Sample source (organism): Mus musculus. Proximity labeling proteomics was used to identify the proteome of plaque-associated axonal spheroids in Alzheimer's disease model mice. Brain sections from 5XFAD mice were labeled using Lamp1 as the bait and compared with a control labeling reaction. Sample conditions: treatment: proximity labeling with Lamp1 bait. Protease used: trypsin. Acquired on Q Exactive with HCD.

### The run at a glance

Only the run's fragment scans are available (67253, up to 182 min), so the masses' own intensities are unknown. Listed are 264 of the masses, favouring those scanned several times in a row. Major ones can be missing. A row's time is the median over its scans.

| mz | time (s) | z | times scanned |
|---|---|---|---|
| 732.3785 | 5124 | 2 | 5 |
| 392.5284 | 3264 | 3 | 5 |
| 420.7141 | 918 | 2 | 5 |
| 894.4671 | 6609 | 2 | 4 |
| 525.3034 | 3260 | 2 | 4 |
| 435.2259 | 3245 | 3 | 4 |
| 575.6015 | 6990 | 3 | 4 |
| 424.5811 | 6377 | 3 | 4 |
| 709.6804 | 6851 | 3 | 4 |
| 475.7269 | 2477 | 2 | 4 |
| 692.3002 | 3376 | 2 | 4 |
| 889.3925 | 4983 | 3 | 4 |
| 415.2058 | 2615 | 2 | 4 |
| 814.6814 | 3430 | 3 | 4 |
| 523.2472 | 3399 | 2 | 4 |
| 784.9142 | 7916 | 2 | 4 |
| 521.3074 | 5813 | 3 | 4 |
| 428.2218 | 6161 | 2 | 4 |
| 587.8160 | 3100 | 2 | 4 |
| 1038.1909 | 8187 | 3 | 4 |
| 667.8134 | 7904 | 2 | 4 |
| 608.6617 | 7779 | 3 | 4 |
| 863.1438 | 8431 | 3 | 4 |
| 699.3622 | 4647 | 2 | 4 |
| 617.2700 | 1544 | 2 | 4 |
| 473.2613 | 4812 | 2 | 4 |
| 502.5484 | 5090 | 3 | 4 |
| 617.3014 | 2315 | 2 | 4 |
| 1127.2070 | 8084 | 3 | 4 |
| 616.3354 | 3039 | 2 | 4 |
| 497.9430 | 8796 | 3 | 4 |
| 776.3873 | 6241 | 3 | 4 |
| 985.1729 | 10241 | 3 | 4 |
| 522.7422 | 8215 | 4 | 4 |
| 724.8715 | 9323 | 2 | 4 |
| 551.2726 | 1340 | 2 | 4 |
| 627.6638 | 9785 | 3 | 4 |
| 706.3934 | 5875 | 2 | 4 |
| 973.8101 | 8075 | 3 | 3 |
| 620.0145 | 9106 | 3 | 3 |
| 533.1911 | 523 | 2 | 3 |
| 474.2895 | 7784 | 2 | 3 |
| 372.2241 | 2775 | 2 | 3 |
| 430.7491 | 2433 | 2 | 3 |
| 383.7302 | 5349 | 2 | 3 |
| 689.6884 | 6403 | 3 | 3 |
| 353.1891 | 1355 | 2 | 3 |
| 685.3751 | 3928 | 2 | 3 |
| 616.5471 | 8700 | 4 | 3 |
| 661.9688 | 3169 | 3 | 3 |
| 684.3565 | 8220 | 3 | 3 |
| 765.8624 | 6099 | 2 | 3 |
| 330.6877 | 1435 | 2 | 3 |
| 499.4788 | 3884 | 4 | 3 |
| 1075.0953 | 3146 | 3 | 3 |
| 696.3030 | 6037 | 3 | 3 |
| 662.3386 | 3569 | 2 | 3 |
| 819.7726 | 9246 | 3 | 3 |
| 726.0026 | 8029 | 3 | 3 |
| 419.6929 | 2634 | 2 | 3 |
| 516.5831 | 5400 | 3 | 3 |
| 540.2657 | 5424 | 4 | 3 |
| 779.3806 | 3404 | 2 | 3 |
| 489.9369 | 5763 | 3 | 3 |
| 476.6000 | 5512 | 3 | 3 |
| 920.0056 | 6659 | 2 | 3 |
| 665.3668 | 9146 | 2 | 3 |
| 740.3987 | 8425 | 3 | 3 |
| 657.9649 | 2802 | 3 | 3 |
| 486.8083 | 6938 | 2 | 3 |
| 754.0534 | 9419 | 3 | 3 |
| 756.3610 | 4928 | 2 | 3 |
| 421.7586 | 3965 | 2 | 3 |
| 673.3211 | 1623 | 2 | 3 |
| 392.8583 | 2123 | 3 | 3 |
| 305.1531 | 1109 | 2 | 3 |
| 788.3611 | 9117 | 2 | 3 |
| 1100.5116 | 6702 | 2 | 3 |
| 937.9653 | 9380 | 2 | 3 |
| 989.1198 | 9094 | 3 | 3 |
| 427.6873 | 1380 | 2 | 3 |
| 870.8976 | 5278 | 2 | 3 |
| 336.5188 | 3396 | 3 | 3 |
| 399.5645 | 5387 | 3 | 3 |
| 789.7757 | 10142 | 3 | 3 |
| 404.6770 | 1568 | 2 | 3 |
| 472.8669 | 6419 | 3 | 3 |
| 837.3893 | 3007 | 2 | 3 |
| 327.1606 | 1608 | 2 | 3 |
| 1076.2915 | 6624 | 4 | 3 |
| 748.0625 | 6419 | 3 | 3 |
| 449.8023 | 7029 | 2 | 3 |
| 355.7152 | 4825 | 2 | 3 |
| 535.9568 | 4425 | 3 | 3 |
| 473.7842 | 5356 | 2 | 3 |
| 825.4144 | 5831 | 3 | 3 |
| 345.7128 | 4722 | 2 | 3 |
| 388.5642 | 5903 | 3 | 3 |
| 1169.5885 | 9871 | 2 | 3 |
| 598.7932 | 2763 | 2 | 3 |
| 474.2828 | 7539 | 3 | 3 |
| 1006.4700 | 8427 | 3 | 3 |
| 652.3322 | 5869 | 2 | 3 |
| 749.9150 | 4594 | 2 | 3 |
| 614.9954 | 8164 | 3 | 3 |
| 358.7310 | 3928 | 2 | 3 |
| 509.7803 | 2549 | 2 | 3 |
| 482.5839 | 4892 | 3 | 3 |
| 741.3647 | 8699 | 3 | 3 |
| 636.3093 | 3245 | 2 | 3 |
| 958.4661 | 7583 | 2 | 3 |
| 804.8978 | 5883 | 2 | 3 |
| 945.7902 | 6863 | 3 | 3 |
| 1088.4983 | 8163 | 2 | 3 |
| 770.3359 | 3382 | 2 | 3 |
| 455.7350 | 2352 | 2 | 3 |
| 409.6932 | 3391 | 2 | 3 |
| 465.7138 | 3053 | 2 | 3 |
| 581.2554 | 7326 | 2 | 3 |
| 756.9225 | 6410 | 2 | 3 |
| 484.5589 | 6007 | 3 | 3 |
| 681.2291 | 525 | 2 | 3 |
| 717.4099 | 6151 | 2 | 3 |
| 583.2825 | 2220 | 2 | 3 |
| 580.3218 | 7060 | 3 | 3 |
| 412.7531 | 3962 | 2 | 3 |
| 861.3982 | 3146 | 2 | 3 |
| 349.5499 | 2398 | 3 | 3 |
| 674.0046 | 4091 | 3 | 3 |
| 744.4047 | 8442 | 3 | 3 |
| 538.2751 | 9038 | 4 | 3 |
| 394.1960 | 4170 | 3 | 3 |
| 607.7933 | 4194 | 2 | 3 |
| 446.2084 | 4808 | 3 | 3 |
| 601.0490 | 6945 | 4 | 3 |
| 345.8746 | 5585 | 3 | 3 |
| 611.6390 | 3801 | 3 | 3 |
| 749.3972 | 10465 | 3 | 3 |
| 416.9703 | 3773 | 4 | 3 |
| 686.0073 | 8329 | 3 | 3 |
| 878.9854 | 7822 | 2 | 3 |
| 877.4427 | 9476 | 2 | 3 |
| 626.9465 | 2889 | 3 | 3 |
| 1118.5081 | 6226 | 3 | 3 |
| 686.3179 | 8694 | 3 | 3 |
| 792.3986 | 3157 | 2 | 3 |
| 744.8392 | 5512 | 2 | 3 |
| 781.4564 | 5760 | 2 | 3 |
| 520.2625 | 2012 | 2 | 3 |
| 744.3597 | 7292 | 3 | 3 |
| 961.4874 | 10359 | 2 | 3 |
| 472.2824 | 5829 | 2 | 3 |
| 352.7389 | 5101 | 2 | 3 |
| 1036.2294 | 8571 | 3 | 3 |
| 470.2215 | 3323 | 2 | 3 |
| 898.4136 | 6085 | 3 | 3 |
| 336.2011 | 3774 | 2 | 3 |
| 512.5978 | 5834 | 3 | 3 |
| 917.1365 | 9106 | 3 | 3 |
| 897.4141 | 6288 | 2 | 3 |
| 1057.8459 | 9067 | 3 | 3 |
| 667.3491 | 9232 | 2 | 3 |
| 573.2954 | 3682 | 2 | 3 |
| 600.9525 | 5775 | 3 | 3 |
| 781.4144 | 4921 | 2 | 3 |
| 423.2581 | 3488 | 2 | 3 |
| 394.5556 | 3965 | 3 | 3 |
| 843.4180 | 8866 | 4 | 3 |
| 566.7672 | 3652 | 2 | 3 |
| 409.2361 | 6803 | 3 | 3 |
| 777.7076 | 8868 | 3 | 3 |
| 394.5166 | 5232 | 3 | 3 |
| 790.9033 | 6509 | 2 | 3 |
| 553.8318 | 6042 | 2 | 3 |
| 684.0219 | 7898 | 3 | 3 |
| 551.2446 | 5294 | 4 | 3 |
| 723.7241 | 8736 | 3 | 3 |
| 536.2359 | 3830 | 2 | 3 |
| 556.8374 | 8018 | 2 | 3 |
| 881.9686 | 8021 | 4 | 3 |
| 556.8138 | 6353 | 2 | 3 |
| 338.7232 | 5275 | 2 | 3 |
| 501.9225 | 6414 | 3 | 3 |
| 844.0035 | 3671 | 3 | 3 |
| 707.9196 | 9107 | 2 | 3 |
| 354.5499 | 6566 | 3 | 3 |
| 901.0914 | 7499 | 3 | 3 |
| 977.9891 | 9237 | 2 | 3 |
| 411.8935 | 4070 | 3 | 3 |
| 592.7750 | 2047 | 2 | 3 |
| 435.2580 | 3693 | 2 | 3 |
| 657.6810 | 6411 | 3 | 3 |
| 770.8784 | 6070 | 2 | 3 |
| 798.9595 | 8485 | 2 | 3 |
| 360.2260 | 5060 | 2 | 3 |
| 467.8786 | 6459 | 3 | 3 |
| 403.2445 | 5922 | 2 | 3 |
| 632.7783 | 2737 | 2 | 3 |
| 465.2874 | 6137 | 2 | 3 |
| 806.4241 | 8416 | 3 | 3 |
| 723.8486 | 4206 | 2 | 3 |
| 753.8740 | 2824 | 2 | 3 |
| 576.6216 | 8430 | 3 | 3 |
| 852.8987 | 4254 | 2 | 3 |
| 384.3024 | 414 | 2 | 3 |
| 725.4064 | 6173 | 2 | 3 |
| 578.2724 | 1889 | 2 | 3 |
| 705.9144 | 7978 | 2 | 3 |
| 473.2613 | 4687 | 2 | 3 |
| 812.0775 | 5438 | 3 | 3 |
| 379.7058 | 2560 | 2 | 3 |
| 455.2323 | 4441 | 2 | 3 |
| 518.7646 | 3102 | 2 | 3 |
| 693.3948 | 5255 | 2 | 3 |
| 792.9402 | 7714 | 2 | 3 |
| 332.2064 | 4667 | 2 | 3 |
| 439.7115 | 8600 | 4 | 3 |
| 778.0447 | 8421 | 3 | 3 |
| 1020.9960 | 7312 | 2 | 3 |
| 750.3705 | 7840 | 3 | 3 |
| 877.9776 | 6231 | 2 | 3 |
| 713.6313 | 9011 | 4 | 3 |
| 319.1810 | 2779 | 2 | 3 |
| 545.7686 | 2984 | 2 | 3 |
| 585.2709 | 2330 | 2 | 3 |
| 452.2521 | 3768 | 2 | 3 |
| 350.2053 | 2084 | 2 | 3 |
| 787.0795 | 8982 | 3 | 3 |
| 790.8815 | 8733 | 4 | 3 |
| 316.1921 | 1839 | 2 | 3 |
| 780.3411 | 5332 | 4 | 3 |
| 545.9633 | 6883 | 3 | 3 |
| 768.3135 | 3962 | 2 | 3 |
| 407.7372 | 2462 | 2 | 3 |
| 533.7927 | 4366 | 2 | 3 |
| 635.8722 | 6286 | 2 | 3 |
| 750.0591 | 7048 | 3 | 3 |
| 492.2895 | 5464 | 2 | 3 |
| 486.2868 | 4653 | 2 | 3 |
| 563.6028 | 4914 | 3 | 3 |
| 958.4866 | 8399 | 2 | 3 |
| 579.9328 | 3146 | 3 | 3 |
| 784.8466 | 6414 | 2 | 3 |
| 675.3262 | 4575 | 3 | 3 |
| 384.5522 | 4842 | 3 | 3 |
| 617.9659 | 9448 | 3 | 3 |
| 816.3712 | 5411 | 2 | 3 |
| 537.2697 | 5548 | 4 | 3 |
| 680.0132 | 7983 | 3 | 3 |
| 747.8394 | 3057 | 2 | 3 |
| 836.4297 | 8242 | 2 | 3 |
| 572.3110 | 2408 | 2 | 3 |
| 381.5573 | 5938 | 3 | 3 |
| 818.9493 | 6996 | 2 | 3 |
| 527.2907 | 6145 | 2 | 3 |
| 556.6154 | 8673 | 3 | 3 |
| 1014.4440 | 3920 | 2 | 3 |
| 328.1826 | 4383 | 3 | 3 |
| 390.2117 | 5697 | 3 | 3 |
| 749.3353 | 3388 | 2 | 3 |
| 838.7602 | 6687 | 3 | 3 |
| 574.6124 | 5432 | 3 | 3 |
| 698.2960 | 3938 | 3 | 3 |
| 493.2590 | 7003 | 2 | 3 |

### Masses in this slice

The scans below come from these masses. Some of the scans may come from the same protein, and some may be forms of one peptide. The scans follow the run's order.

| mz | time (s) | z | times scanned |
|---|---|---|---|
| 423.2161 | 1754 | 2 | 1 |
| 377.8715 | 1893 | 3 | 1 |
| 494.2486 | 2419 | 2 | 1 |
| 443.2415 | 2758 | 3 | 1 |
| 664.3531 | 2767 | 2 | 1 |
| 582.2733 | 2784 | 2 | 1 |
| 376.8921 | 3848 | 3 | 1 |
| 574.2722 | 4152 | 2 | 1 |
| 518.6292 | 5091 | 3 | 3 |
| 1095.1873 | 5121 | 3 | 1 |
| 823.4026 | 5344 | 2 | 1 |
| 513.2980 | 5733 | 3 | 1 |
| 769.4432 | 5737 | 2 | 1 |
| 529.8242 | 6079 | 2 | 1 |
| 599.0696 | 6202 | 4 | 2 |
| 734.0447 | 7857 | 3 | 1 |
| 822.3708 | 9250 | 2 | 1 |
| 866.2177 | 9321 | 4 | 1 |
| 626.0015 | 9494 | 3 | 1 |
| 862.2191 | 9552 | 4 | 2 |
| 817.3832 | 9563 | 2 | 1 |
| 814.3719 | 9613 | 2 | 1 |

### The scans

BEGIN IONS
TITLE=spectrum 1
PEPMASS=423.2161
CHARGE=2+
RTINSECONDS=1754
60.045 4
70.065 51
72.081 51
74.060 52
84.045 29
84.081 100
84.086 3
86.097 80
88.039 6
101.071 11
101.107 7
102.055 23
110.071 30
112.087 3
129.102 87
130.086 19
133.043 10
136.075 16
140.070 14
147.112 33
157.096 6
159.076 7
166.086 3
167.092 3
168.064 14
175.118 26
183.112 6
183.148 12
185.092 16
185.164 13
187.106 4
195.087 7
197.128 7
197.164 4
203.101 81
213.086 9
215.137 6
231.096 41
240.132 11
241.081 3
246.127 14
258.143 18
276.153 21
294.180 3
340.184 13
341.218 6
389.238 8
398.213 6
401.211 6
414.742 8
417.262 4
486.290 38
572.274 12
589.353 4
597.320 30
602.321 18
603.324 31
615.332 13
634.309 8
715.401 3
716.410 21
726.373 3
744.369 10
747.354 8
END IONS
What it could be:
1. TEEPIEK | very strong, 99%
Identified fragments: {"imm(P)": 70.065, "a1": 74.060, "imm(E-H2O)": 84.045, "imm(K-NH3)": 84.081, "imm(L/I)": 86.097, "imm(K)": 101.107, "imm(E)": 102.055, "y1-H2O": 129.102, "y1-NH3": 130.086, "y1": 147.112, "a2": 203.101, "b2-H2O": 213.086, "b2": 231.096, "y2-H2O": 258.143, "y2": 276.153, "internal EPI": 340.184, "y3": 389.238, "y4": 486.290, "y5-H2O": 597.320, "y5": 615.332, "y6": 744.369}

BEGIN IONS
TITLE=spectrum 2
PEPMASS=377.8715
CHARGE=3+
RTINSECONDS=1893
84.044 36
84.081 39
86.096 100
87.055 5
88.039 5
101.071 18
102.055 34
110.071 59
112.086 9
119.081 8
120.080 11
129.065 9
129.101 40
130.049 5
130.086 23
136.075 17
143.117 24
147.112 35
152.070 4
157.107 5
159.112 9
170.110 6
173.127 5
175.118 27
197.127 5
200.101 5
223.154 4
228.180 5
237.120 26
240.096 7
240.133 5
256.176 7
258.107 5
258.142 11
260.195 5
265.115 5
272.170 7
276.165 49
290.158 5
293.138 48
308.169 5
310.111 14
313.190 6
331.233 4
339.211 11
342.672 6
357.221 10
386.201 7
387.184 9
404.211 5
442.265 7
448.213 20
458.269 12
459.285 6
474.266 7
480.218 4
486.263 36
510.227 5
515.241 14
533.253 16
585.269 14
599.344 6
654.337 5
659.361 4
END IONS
What it could be:
1. RVTELEQEK | very strong, 99%
Identified fragments: {"imm(E-H2O)": 84.044, "imm(K-NH3)": 84.081, "imm(L/I)": 86.096, "imm(Q)": 101.071, "imm(E)": 102.055, "imm(R-NH3)": 112.086, "b2-NH3(2+)": 120.080, "y1-H2O": 129.101, "y1-NH3": 130.086, "y1": 147.112, "b3-H2O(2+)": 170.110, "a2": 228.180, "b2": 256.176, "y2-H2O": 258.142, "b3-H2O": 339.211, "b3": 357.221, "y3-H2O": 386.201, "y3-NH3": 387.184, "y3": 404.211, "a4": 458.269, "b4": 486.263, "y4-H2O": 515.241, "y4": 533.253, "b5": 599.344}

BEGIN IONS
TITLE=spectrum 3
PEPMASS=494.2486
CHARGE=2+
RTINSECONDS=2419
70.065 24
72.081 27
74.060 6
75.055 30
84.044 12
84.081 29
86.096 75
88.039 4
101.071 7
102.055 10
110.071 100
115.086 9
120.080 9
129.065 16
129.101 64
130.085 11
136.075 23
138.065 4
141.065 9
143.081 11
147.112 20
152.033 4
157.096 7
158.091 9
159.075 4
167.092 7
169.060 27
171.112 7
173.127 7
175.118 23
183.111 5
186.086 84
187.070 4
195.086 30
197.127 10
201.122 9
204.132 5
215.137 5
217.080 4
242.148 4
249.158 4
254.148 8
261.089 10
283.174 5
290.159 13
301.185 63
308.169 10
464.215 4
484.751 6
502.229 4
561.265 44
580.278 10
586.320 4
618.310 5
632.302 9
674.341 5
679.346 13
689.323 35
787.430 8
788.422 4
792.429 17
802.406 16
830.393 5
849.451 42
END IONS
What it could be:
1. GQIGAPM[Dioxidation]PGK | strong, 90%
Identified fragments: {"imm(P)": 70.065, "imm(Q-NH3)": 84.044, "imm(K-NH3)": 84.081, "imm(L/I)": 86.096, "imm(Q)": 101.071, "y1-H2O": 129.101, "y1-NH3": 130.085, "y1": 147.112, "a2": 158.091, "b2-NH3": 169.060, "b2": 186.086, "y2": 204.132, "internal IGA": 242.148, "y3-H2O": 283.174, "y3": 301.185, "y4": 464.215, "y5": 561.265, "y6": 632.302, "y7": 689.323, "y8": 802.406}

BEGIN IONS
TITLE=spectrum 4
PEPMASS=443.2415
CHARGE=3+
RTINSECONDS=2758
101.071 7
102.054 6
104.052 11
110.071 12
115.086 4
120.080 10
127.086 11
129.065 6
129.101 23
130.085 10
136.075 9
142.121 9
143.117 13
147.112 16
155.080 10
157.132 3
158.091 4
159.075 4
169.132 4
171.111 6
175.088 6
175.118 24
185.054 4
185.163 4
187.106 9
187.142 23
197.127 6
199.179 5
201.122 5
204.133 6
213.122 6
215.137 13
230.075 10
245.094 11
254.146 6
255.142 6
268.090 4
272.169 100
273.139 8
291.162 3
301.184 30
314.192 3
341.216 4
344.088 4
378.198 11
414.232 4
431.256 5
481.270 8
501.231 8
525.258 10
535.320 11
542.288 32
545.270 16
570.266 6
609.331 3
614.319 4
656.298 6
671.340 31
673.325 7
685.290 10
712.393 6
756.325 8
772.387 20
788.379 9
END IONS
What it could be: unassigned

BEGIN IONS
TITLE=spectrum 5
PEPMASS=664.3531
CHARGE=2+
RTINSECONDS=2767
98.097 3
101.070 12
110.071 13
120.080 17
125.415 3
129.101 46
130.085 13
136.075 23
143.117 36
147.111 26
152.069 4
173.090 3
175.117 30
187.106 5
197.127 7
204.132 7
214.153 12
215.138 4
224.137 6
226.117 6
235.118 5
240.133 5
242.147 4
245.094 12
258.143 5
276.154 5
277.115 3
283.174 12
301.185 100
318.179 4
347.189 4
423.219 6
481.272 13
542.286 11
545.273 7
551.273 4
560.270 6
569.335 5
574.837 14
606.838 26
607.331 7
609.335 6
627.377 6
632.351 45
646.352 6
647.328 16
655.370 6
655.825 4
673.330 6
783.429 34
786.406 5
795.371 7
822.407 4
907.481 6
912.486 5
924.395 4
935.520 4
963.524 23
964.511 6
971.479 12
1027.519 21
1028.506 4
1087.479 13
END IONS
What it could be: no peptide assigned

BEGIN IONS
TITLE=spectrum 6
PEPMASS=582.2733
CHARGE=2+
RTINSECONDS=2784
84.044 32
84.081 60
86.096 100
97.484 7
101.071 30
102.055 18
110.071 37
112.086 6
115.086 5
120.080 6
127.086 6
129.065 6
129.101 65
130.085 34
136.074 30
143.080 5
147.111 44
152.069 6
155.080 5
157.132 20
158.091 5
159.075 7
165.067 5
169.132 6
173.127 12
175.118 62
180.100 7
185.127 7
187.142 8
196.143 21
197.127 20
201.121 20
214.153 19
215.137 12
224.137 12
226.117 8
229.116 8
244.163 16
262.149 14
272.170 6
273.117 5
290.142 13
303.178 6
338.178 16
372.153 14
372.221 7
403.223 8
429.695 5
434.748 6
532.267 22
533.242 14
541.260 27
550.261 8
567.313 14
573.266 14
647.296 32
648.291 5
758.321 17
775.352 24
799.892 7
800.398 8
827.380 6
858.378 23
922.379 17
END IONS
What it could be:
1. QLM[Oxidation]QDELDR | very strong, 99%
Identified fragments: {"imm(E-H2O)": 84.044, "imm(L/I)": 86.096, "a1": 101.071, "imm(E)": 102.055, "imm(R-NH3)": 112.086, "y1-NH3": 158.091, "y1": 175.118, "a2": 214.153, "b2-H2O": 224.137, "y2-NH3": 273.117, "y2": 290.142, "b3-NH3": 372.153, "y3": 403.223, "y4": 532.267, "precursor-H2O(2+)": 573.266, "y5": 647.296, "y6-NH3": 758.321, "y6": 775.352, "y7": 922.379}

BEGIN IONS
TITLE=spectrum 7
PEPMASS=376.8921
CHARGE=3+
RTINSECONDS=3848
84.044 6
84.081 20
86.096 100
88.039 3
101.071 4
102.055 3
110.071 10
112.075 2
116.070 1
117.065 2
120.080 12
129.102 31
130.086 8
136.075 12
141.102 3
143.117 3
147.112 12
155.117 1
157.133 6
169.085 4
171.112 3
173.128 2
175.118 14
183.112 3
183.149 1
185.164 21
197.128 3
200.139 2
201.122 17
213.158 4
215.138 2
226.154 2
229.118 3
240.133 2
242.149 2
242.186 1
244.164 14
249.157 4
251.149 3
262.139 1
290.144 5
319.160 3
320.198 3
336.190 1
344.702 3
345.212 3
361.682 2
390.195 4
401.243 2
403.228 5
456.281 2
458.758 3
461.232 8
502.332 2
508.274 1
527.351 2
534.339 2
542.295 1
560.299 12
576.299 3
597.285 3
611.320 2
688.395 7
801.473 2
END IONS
What it could be:
1. VIDIKVAAGDK | very strong, 99%
Identified fragments: {"imm(K-NH3)": 84.081, "imm(L/I)": 86.096, "imm(D)": 88.039, "y1-H2O": 129.102, "y1-NH3": 130.086, "internal VA-CO": 143.117, "y1": 147.112, "internal VA": 171.112, "a2": 185.164, "internal ID-CO": 201.122, "b2": 213.158, "internal ID": 229.118, "internal VAA": 242.149, "internal IK": 242.186, "y2": 262.139, "y3": 319.160, "y7-NH3(2+)": 336.190, "y7(2+)": 344.702, "y4": 390.195, "y8(2+)": 401.243, "internal DIKV": 456.281, "y9(2+)": 458.758, "y5": 461.232, "y6-H2O": 542.295, "y6": 560.299, "y7": 688.395, "y8": 801.473}

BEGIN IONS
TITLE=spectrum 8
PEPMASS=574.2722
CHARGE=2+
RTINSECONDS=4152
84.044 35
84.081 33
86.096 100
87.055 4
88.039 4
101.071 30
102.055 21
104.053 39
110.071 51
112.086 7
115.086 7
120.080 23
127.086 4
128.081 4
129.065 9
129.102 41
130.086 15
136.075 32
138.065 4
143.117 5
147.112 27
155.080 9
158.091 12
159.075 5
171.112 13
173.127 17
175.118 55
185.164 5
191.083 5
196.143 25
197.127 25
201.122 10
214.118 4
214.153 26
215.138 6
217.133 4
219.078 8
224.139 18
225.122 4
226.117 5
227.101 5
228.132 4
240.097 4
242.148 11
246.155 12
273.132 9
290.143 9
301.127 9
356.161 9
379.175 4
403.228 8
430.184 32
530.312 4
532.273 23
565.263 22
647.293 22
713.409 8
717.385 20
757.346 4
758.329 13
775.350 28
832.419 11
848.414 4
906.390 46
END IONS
Relative to scan 6, the neutral mass is about 16.00 Da lighter. Recurring here: scan 6's y1, y2, y3, y4, y5 and y6. Moved by the same mass: scan 6's y7 to 906.390.
What it could be:
1. QLMQDELDR | very strong, 99%
Identified fragments: {"imm(E-H2O)": 84.044, "imm(L/I)": 86.096, "imm(D)": 88.039, "a1": 101.071, "imm(E)": 102.055, "imm(M)": 104.053, "imm(R-NH3)": 112.086, "y1-NH3": 158.091, "y1": 175.118, "a2": 214.153, "b2-H2O": 224.139, "b2-NH3": 225.122, "b2": 242.148, "y2": 290.143, "b3-NH3": 356.161, "y6-H2O(2+)": 379.175, "y3": 403.228, "y4": 532.273, "precursor-H2O(2+)": 565.263, "y5": 647.293, "y6-H2O": 757.346, "y6-NH3": 758.329, "y6": 775.350, "y7": 906.390}

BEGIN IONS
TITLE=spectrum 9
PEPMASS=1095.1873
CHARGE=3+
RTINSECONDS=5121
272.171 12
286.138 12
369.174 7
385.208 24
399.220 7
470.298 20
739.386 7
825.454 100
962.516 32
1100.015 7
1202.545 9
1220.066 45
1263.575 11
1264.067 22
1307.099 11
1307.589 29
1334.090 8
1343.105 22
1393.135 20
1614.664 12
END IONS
What it could be:
1. VLDGLTASSPGSGSSSGSNSGGAGSGSVHPGGTAGLPR isolated at M+1 | very weak, 35%
2. VLDGLTASSPGSGSSSGSN[Deamidated]SGGAGSGSVHPGGTAGLPR | very weak, 10%
Identified fragments, taking the likeliest candidate: {"y2": 272.171, "internal LDG": 286.138, "b4": 385.208, "y17(2+)": 739.386, "y9": 825.454, "y10": 962.516, "y29(2+)": 1220.066, "y30(2+)": 1263.575, "y30(2+) 13C": 1264.067, "y31(2+)": 1307.099, "y32-NH3(2+)": 1334.090, "y33(2+)": 1393.135}

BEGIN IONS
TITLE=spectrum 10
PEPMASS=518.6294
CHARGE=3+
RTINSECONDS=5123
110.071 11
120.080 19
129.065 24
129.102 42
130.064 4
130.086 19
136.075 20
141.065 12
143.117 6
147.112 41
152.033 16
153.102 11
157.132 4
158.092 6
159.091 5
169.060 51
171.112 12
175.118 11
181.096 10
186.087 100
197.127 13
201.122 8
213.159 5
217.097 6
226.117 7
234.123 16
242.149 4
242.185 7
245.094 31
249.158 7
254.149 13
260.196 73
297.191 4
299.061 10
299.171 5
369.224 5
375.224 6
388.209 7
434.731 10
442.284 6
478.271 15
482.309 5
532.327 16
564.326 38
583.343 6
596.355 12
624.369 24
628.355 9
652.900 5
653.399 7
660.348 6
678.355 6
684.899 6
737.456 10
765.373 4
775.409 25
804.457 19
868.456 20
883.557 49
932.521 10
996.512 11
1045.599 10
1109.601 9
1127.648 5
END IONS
Relative to scan 3, the neutral mass is about 566.38 Da heavier. Recurring here: scan 3's b2 and y1. Moved by the same mass: that scan's y5 to 1127.648 (y10 here).
What it could be:
1. GQIGAPM[Oxidation]PGK[Methyl]VIDIK | moderate, 80%
Identified fragments: {"internal GA": 129.065, "y1-H2O": 129.102, "y1-NH3": 130.086, "internal IG-CO": 143.117, "y1": 147.112, "a2": 158.092, "b2-NH3": 169.060, "internal IG": 171.112, "b2": 186.087, "internal VI": 213.159, "internal GAP": 226.117, "internal QI": 242.149, "y2-H2O": 242.185, "internal PM[Oxidation]": 245.094, "y2": 260.196, "internal PGK[Methyl]": 297.191, "b3": 299.171, "y3": 375.224, "y8(2+)": 442.284, "y10-CH4SO(2+)": 532.327, "y10(2+)": 564.326, "y12-CH4SO(2+)": 596.355, "internal PGK[Methyl]VID": 624.369, "y12(2+)": 628.355, "y13-CH4SO(2+)": 652.900, "y13-CH4SO(2+) 13C": 653.399, "y13(2+)": 684.899, "y8": 883.557, "y10": 1127.648}

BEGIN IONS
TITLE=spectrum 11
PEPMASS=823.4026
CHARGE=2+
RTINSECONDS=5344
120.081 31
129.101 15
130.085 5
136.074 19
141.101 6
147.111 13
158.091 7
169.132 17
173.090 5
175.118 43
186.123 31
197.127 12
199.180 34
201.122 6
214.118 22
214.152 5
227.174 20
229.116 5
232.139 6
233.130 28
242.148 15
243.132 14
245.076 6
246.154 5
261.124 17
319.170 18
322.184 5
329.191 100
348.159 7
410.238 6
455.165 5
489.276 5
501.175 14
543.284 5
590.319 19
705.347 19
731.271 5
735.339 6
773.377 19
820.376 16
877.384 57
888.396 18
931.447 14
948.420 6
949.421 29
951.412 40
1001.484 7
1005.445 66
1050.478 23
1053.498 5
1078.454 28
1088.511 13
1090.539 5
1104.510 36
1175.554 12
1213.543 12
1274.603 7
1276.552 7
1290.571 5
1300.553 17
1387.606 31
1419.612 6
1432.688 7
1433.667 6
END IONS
What it could be:
1. LLEDSSLDTEVDPGR | very strong, 99%
Identified fragments: {"y1-NH3": 158.091, "y1": 175.118, "a2": 199.180, "b2": 227.174, "y2": 232.139, "y3": 329.191, "y5": 543.284, "y7": 773.377, "y8": 888.396, "y9": 1001.484, "y10": 1088.511, "y11": 1175.554, "y12": 1290.571, "y13": 1419.612}

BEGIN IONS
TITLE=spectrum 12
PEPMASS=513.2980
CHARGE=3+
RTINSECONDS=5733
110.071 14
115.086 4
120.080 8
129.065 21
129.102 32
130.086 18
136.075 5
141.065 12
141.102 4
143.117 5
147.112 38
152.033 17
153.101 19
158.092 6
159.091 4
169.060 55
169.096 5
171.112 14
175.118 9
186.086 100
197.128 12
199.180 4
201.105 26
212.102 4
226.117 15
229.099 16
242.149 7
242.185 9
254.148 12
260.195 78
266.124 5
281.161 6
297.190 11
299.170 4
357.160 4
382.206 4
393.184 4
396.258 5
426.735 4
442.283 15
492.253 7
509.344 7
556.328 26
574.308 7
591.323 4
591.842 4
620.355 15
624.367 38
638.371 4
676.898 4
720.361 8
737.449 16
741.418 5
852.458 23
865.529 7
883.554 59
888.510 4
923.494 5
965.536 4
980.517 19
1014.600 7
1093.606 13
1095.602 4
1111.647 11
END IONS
Compared with scan 3, the neutral mass is about 550.39 Da heavier. Shared peaks include scan 3's b2 and y1. Shifted by that mass: that scan's y4 to 1014.600 (y9 here), y5 to 1111.647 (y10 here).
What it could be:
1. GQIGAPMPGK[Methyl]VIDIK | moderate, 70%
2. GQIGAPMPGKVID[Methyl]IK | very weak, 15%
Identified fragments, taking the likeliest candidate: {"internal GA": 129.065, "y1-H2O": 129.102, "y1-NH3": 130.086, "internal AP-CO": 141.102, "internal IG-CO": 143.117, "y1": 147.112, "a2": 158.092, "b2-NH3": 169.060, "internal AP": 169.096, "internal IG": 171.112, "b2": 186.086, "internal PM-CO": 201.105, "internal GAP": 226.117, "internal PM": 229.099, "internal QI": 242.149, "y2-H2O": 242.185, "y2": 260.195, "b3-H2O": 281.161, "internal PGK[Methyl]": 297.190, "b3": 299.170, "internal GAPM": 357.160, "internal PGK[Methyl]V": 396.258, "y8(2+)": 442.283, "internal PGK[Methyl]VI": 509.344, "y10(2+)": 556.328, "y11(2+)": 591.842, "y12(2+)": 620.355, "internal PGK[Methyl]VID": 624.367, "y13(2+)": 676.898, "y8": 883.554, "y9": 1014.600, "y10": 1111.647}

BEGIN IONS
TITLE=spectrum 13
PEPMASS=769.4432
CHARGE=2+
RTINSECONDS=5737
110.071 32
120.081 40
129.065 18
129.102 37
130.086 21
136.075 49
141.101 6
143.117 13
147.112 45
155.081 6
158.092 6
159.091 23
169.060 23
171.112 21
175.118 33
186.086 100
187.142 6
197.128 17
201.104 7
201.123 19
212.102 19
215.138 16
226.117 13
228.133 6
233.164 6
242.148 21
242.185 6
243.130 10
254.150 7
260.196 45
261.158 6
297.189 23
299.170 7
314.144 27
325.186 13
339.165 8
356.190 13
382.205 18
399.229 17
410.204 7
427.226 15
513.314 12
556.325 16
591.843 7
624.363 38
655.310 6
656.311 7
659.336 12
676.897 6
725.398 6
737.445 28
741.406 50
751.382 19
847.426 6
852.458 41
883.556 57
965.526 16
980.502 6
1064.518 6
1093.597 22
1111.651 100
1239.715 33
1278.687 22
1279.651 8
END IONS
Relative to scan 3, this peptide measures about 550.39 Da heavier. Shared peaks include scan 3's b2 and y1. Shifted by that mass: scan 3's y5 to 1111.651 (y10 here), y7 to 1239.715 (y12 here).
What it could be:
1. GQIGAPMPGK[Methyl]VIDIK | moderate, 70%
2. GQIGAPMPGKVID[Methyl]IK | very weak, 15%
Identified fragments, taking the likeliest candidate: {"y1-H2O": 129.102, "y1-NH3": 130.086, "y1": 147.112, "a2": 158.092, "b2-NH3": 169.060, "b2": 186.086, "internal GAP": 226.117, "internal IGA": 242.148, "y2-H2O": 242.185, "y2": 260.196, "internal PGK[Methyl]": 297.189, "b3": 299.170, "b4-NH3": 339.165, "b4": 356.190, "a5": 399.229, "b5-NH3": 410.204, "b5": 427.226, "y10(2+)": 556.325, "y11(2+)": 591.843, "b7": 655.310, "y13(2+)": 676.897, "y8": 883.556, "y10": 1111.651, "y12": 1239.715, "b13": 1278.687}

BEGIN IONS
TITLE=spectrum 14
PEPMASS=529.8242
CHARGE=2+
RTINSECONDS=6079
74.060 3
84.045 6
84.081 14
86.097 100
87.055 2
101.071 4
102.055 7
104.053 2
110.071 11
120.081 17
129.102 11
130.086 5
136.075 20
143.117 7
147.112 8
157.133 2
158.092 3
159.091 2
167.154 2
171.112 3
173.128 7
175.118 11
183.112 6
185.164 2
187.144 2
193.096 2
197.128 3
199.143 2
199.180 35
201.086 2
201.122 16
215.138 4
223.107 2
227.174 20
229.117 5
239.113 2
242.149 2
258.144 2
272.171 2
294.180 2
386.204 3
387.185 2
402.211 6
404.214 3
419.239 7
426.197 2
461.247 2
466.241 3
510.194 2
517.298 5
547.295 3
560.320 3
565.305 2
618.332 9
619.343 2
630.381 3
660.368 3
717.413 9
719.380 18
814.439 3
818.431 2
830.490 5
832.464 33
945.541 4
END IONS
What it could be:
1. IILTAQPFR | strong, 90%
Identified fragments: {"imm(T)": 74.060, "imm(Q-NH3)": 84.045, "imm(L/I)": 86.097, "imm(Q)": 101.071, "imm(F)": 120.081, "y1-NH3": 158.092, "y1": 175.118, "internal LT-CO": 187.144, "internal LT-H2O": 197.128, "a2": 199.180, "internal LT": 215.138, "b2": 227.174, "y3-NH3": 402.211, "y3": 419.239, "y4": 547.295, "y5": 618.332, "y6": 719.380, "y7": 832.464, "y8": 945.541}

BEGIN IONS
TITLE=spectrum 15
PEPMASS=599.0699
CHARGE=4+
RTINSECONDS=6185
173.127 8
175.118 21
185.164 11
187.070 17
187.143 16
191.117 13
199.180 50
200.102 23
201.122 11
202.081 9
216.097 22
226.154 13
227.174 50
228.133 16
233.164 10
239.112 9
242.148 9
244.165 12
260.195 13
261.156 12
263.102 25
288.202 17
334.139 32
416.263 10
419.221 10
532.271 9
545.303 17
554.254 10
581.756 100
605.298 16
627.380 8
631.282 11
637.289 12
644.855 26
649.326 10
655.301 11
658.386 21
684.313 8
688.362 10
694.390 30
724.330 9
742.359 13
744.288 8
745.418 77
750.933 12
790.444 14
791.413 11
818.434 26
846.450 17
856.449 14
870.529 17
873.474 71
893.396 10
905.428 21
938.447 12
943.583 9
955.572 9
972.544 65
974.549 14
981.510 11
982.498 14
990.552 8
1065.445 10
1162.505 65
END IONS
What it could be:
1. YKQETDQLVSNLKEENTLLK | strong, 90%
Identified fragments: {"y3(2+)": 187.143, "y2": 260.195, "y11(2+)": 644.855, "y12(2+)": 694.390, "y13(2+)": 750.933, "y7": 846.450, "b7": 893.396, "y8": 974.549}
Probable second peptide in the scan: AGAFDAVPC[Carbamidomethyl]YHWSAGGK (3+), giving b3 200.102, y3 261.156, y5 419.221, y6 605.298, y7 742.359, y8 905.428, y9 1065.445, y10 1162.505

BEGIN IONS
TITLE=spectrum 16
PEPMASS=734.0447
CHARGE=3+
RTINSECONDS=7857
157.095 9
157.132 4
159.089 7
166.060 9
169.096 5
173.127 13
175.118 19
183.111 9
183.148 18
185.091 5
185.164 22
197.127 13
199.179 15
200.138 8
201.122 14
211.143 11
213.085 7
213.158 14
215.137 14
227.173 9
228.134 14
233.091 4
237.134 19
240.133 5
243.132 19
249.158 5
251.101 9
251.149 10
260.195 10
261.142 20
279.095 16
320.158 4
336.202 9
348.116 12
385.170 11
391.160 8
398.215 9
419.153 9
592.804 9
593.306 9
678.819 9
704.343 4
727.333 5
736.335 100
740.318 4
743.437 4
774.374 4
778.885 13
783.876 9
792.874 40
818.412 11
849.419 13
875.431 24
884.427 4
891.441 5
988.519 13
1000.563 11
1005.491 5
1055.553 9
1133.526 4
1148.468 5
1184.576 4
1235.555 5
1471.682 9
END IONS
What it could be:
1. VHVTK[Methyl]DM[Oxidation]TLEGDDLILEIE | moderate, 70%
2. VHVTKD[Methyl]M[Oxidation]TLEGDDLILEIE | very weak, 15%
Identified fragments, taking the likeliest candidate: {"b2": 237.134, "y2-H2O": 243.132, "y2": 261.142, "b3": 336.202, "b10(2+)": 592.804, "b10(2+) 13C": 593.306, "b12(2+)": 678.819, "b13-H2O(2+)": 727.333, "b13(2+)": 736.335, "b14-H2O(2+)": 783.876, "b14(2+)": 792.874, "b15(2+)": 849.419, "b9": 1055.553, "b10": 1184.576, "b13": 1471.682}

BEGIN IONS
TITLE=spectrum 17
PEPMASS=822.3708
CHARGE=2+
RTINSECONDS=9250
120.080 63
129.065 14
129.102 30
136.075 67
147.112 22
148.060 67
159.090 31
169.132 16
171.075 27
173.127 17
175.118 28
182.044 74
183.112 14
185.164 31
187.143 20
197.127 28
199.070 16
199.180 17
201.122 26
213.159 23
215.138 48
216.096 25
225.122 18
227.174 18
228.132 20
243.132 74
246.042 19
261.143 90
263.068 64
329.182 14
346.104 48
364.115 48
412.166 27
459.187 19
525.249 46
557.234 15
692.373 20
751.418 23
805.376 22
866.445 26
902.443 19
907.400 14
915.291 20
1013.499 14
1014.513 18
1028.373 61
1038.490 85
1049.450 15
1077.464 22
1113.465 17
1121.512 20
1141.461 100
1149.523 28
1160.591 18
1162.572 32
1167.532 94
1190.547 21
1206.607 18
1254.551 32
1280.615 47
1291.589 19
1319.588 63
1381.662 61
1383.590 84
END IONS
What it could be:
1. DM[Oxidation]TLEGDDLILEIE with a sodium ion in place of a proton (+21.982 Da); the site is not settled | strong, 90%
Identified fragments: {"y1": 148.060, "internal TL-CO": 187.143, "internal TL-H2O": 197.127, "b2-CH4SO": 199.070, "internal LI-CO": 199.180, "internal TL": 215.138, "internal LI": 227.174, "y2-H2O": 243.132, "y2": 261.143, "b2": 263.068, "b3-H2O": 346.104, "b3": 364.115, "y3": 412.166, "b4-H2O": 459.187, "y4": 525.249, "y6": 751.418, "y7": 866.445, "y9": 1038.490, "y10-H2O": 1149.523, "y10": 1167.532, "y11": 1280.615, "b12-CH4SO": 1319.588, "y12": 1381.662, "b12": 1383.590}

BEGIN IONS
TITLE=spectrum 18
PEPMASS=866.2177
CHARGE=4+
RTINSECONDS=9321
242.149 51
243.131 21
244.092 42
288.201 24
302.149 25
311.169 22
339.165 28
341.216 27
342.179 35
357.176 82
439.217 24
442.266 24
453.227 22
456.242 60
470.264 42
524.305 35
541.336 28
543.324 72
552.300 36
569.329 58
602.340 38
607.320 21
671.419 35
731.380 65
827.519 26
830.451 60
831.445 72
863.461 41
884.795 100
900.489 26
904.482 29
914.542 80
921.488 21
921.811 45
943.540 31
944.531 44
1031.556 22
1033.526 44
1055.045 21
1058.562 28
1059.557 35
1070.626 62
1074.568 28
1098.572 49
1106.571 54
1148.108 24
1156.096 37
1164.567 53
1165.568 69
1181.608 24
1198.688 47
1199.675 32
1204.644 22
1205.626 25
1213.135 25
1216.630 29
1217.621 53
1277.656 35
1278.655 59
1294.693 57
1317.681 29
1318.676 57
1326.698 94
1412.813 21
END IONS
What it could be:
1. VLENILQPM[Oxidation]IVSGMLEHETIQGVSGVKPTGLR | strong, 95%
Identified fragments: {"y2": 288.201, "internal LEN-H2O": 339.165, "internal LEN": 357.176, "b4-NH3": 439.217, "b4": 456.242, "a5": 541.336, "y5": 543.324, "b5-NH3": 552.300, "b5": 569.329, "y6": 671.419, "y8": 827.519, "y16-NH3(2+)": 831.445, "y25(3+)": 884.795, "y17(2+)": 904.482, "y9": 914.542, "y20(2+)": 1055.045, "y11": 1070.626, "y21(2+)": 1098.572, "y22(2+)": 1148.108, "y12": 1198.688, "y23(2+)": 1204.644, "b22-NH3(2+)": 1216.630, "y25-CH4SO(2+)": 1294.693, "y25-H2O(2+)": 1317.681, "y25(2+)": 1326.698, "y14": 1412.813}
Probable second peptide in the scan: LQVEHPVTEMITGTDLVEWQLR (3+), giving b2 242.149, b3 341.216, y4 602.340, b5 607.320, y5 731.380, y6 830.451, b9 1033.526, y8 1058.562, b10 1164.567, b11 1277.656

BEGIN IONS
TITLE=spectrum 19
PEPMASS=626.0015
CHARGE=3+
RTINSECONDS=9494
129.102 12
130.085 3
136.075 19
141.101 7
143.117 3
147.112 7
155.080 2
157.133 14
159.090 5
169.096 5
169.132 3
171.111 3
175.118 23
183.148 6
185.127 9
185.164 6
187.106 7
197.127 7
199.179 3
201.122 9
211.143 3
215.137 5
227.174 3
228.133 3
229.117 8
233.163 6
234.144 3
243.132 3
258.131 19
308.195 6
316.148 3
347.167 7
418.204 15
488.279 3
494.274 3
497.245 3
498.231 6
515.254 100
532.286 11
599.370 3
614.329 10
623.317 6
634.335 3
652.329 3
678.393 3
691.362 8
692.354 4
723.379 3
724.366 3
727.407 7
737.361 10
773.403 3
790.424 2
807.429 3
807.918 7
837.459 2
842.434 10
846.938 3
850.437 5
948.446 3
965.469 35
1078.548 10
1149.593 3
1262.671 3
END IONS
What it could be:
1. ALPPLWENLDLVPAGDR | very strong, 99%
Identified fragments: {"internal PA-CO": 141.101, "a2": 157.133, "imm(W)": 159.090, "internal PA": 169.096, "internal VP-CO": 169.132, "y1": 175.118, "internal LP-CO": 183.148, "b2": 185.127, "internal VP": 197.127, "internal LD-CO": 201.122, "internal LP": 211.143, "internal NL": 228.133, "internal LD": 229.117, "y5(2+)": 258.131, "internal LPP": 308.195, "y3": 347.167, "y4": 418.204, "internal PPLW": 494.274, "y5-H2O": 497.245, "y5-NH3": 498.231, "y5": 515.254, "y6": 614.329, "internal PPLWE": 623.317, "b6": 678.393, "y7": 727.407, "internal PPLWEN": 737.361, "b7": 807.429, "y8": 842.434, "b10": 1149.593, "b11": 1262.671}

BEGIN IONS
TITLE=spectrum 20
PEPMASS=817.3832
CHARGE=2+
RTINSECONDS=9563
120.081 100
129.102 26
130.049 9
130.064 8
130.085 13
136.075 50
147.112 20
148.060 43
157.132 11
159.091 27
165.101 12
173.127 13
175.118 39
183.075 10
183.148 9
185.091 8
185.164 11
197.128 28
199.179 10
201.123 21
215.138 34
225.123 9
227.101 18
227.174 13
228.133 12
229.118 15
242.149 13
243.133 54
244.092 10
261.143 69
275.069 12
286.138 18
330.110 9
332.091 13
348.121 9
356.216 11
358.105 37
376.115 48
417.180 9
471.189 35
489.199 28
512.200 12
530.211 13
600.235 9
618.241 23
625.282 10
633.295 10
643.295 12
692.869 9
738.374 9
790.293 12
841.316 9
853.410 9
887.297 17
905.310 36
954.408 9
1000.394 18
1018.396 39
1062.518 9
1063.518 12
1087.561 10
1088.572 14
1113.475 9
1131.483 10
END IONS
What it could be:
1. [Formyl]-DMTLEGDDLILEIE | strong, 85%
Identified fragments: {"y1-H2O": 130.049, "y1": 148.060, "internal TL-H2O": 197.128, "internal LI-CO": 199.179, "internal DL-CO": 201.123, "internal TL": 215.138, "internal LI": 227.174, "internal DL": 229.118, "y2-H2O": 243.133, "y2": 261.143, "b2": 275.069, "a3": 348.121, "internal ILE": 356.216, "b3-H2O": 358.105, "b3": 376.115, "b4-H2O": 471.189, "b4": 489.199, "b5-H2O": 600.235, "b5": 618.241, "b7": 790.293, "b8-H2O": 887.297, "b8": 905.310, "b9-H2O": 1000.394, "b9": 1018.396, "b10-H2O": 1113.475, "b10": 1131.483}

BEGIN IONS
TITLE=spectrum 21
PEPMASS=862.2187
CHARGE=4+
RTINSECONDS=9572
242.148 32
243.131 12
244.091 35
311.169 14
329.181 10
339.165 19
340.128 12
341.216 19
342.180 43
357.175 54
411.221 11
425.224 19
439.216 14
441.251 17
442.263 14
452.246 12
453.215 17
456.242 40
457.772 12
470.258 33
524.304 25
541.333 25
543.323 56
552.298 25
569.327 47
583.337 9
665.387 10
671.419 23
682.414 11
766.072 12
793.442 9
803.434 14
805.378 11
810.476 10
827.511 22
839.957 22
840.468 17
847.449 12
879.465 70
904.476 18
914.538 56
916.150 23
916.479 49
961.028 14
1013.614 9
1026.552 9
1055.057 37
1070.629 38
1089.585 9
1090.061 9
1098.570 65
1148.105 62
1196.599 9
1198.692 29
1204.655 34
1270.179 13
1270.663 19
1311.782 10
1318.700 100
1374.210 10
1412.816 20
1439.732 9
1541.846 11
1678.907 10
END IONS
Compared with scan 18, this peptide measures about 16.00 Da lighter. The peaks in common include scan 18's y11, y12, y14, y17(2+), y20(2+), y21(2+), y22(2+) and y23(2+). Shifted by that mass, divided by the ion's charge: scan 18's y25(2+) to 1318.700, y25(3+) to 879.465.
What it could be:
1. VLENILQPMIVSGMLEHETIQGVSGVKPTGLR | very strong, 99%
Identified fragments: {"internal LQ": 242.148, "internal LE": 243.131, "internal EN": 244.091, "internal LEN-H2O": 339.165, "internal NIL": 341.216, "internal LEN": 357.175, "b4-NH3": 439.216, "internal PMIV": 441.251, "b4": 456.242, "y9(2+)": 457.772, "internal LENI": 470.258, "a5": 541.333, "y5": 543.323, "b5-NH3": 552.298, "b5": 569.327, "b6-NH3": 665.387, "y6": 671.419, "b6": 682.414, "b7-NH3": 793.442, "y23(3+)": 803.434, "b7": 810.476, "y8": 827.511, "y16(2+)": 839.957, "y25(3+)": 879.465, "y17(2+)": 904.476, "y9": 914.538, "y18(2+)": 961.028, "y10": 1013.614, "y19(2+)": 1026.552, "y20(2+)": 1055.057, "y11": 1070.629, "y21-H2O(2+)": 1089.585, "y21-NH3(2+)": 1090.061, "y21(2+)": 1098.570, "y22(2+)": 1148.105, "y12": 1198.692, "y23(2+)": 1204.655, "y24(2+)": 1270.179, "y13": 1311.782, "y25(2+)": 1318.700, "y26-NH3(2+)": 1374.210, "y14": 1412.816, "y15": 1541.846, "y16": 1678.907}

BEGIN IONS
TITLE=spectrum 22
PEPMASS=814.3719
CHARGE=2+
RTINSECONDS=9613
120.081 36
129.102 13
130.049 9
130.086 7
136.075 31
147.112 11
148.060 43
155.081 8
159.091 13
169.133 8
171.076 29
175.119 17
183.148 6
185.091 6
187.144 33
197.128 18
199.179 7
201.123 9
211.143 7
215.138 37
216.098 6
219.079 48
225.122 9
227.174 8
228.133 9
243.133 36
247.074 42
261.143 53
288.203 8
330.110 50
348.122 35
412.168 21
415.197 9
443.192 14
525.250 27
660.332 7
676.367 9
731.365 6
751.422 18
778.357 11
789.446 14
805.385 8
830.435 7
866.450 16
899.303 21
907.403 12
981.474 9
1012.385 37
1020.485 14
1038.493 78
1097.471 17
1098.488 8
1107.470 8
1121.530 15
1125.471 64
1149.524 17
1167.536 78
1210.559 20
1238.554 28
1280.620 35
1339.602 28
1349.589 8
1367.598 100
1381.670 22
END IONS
Compared with scan 17, this peptide measures about 16.00 Da lighter. Shared peaks include scan 17's y3, y4, y6, y7, y9, y10, y11 and y12. Moved by the same mass: scan 17's b2 to 247.074, b3 to 348.122, b12 to 1367.598.
What it could be:
1. DMTLEGDDLILEIE plus a sodium ion in place of a proton (+21.982 Da), site not determined | strong, 90%
Identified fragments: {"y1-H2O": 130.049, "y1": 148.060, "internal TL-CO": 187.144, "internal TL-H2O": 197.128, "internal LI-CO": 199.179, "internal TL": 215.138, "a2": 219.079, "internal LI": 227.174, "y2-H2O": 243.133, "b2": 247.074, "y2": 261.143, "b3-H2O": 330.110, "b3": 348.122, "y3": 412.168, "b4-H2O": 443.192, "y4": 525.250, "y6": 751.422, "y7": 866.450, "y8": 981.474, "y9-H2O": 1020.485, "y9": 1038.493, "y10-H2O": 1149.524, "y10": 1167.536, "y11": 1280.620, "a12": 1339.602, "b12-H2O": 1349.589, "b12": 1367.598, "y12": 1381.670}

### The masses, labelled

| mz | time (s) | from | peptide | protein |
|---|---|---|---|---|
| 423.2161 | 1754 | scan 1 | TEEPIEK | Myo5a |
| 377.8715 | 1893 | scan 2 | RVTELEQEK | Myo5a |
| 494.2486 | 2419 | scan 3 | GQIGAPM[Dioxidation]PGK | Pc |
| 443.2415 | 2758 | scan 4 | no label | - |
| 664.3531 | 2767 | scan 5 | no label | - |
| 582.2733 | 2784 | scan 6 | QLM[Oxidation]QDELDR | Myo5a |
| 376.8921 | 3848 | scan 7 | VIDIKVAAGDK | Pc |
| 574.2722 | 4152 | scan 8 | QLMQDELDR | Myo5a |
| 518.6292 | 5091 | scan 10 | GQIGAPM[Oxidation]PGK[Methyl]VIDIK (uncertain) | Pc, if the peptide is right |
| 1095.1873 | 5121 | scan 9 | VLDGLTASSPGSGSSSGSNSGGAGSGSVHPGGTAGLPR isolated at M+1 (only a guess) | Stxbp5l, if the peptide is right |
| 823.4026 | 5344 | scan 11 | LLEDSSLDTEVDPGR | Rasal1 |
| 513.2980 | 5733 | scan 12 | GQIGAPMPGK[Methyl]VIDIK (site uncertain) | Pc |
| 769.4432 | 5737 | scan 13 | GQIGAPMPGK[Methyl]VIDIK (site uncertain) | Pc |
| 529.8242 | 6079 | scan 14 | IILTAQPFR | Ganab |
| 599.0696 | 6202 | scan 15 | YKQETDQLVSNLKEENTLLK | Myo5a |
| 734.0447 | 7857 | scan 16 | VHVTK[Methyl]DM[Oxidation]TLEGDDLILEIE (site uncertain) | Pc |
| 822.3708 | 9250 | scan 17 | DM[Oxidation]TLEGDDLILEIE + a sodium ion in place of a proton (+21.982 Da) (site open) | Pc |
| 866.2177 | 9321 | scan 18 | VLENILQPM[Oxidation]IVSGMLEHETIQGVSGVKPTGLR | Myo5a |
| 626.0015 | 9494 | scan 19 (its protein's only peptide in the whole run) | ALPPLWENLDLVPAGDR | Ca5b (rests on one peptide) |
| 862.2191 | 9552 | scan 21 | VLENILQPMIVSGMLEHETIQGVSGVKPTGLR | Myo5a |
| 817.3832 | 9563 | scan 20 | [Formyl]-DMTLEGDDLILEIE | Pc |
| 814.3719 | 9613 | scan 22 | DMTLEGDDLILEIE plus a sodium ion in place of a proton (+21.982 Da), site not determined | Pc |

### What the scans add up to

- Scans 1, 2, 6, 8, 15, 18 and 21: 5 peptides of Unconventional myosin-Va (Myo5a, Q99104). These scans cover residues 1016-1035, 1140-1146, 1161-1178 and 1614-1645 of its 1853 residues.
- Scans 3, 7, 12, 13, 16, 17, 20 and 22: 5 peptides of Pyruvate carboxylase, mitochondrial (Pc, Q05920). These scans cover residues 1110-1130 and 1160-1178 of its 1178 residues. Scan 10 may belong here too.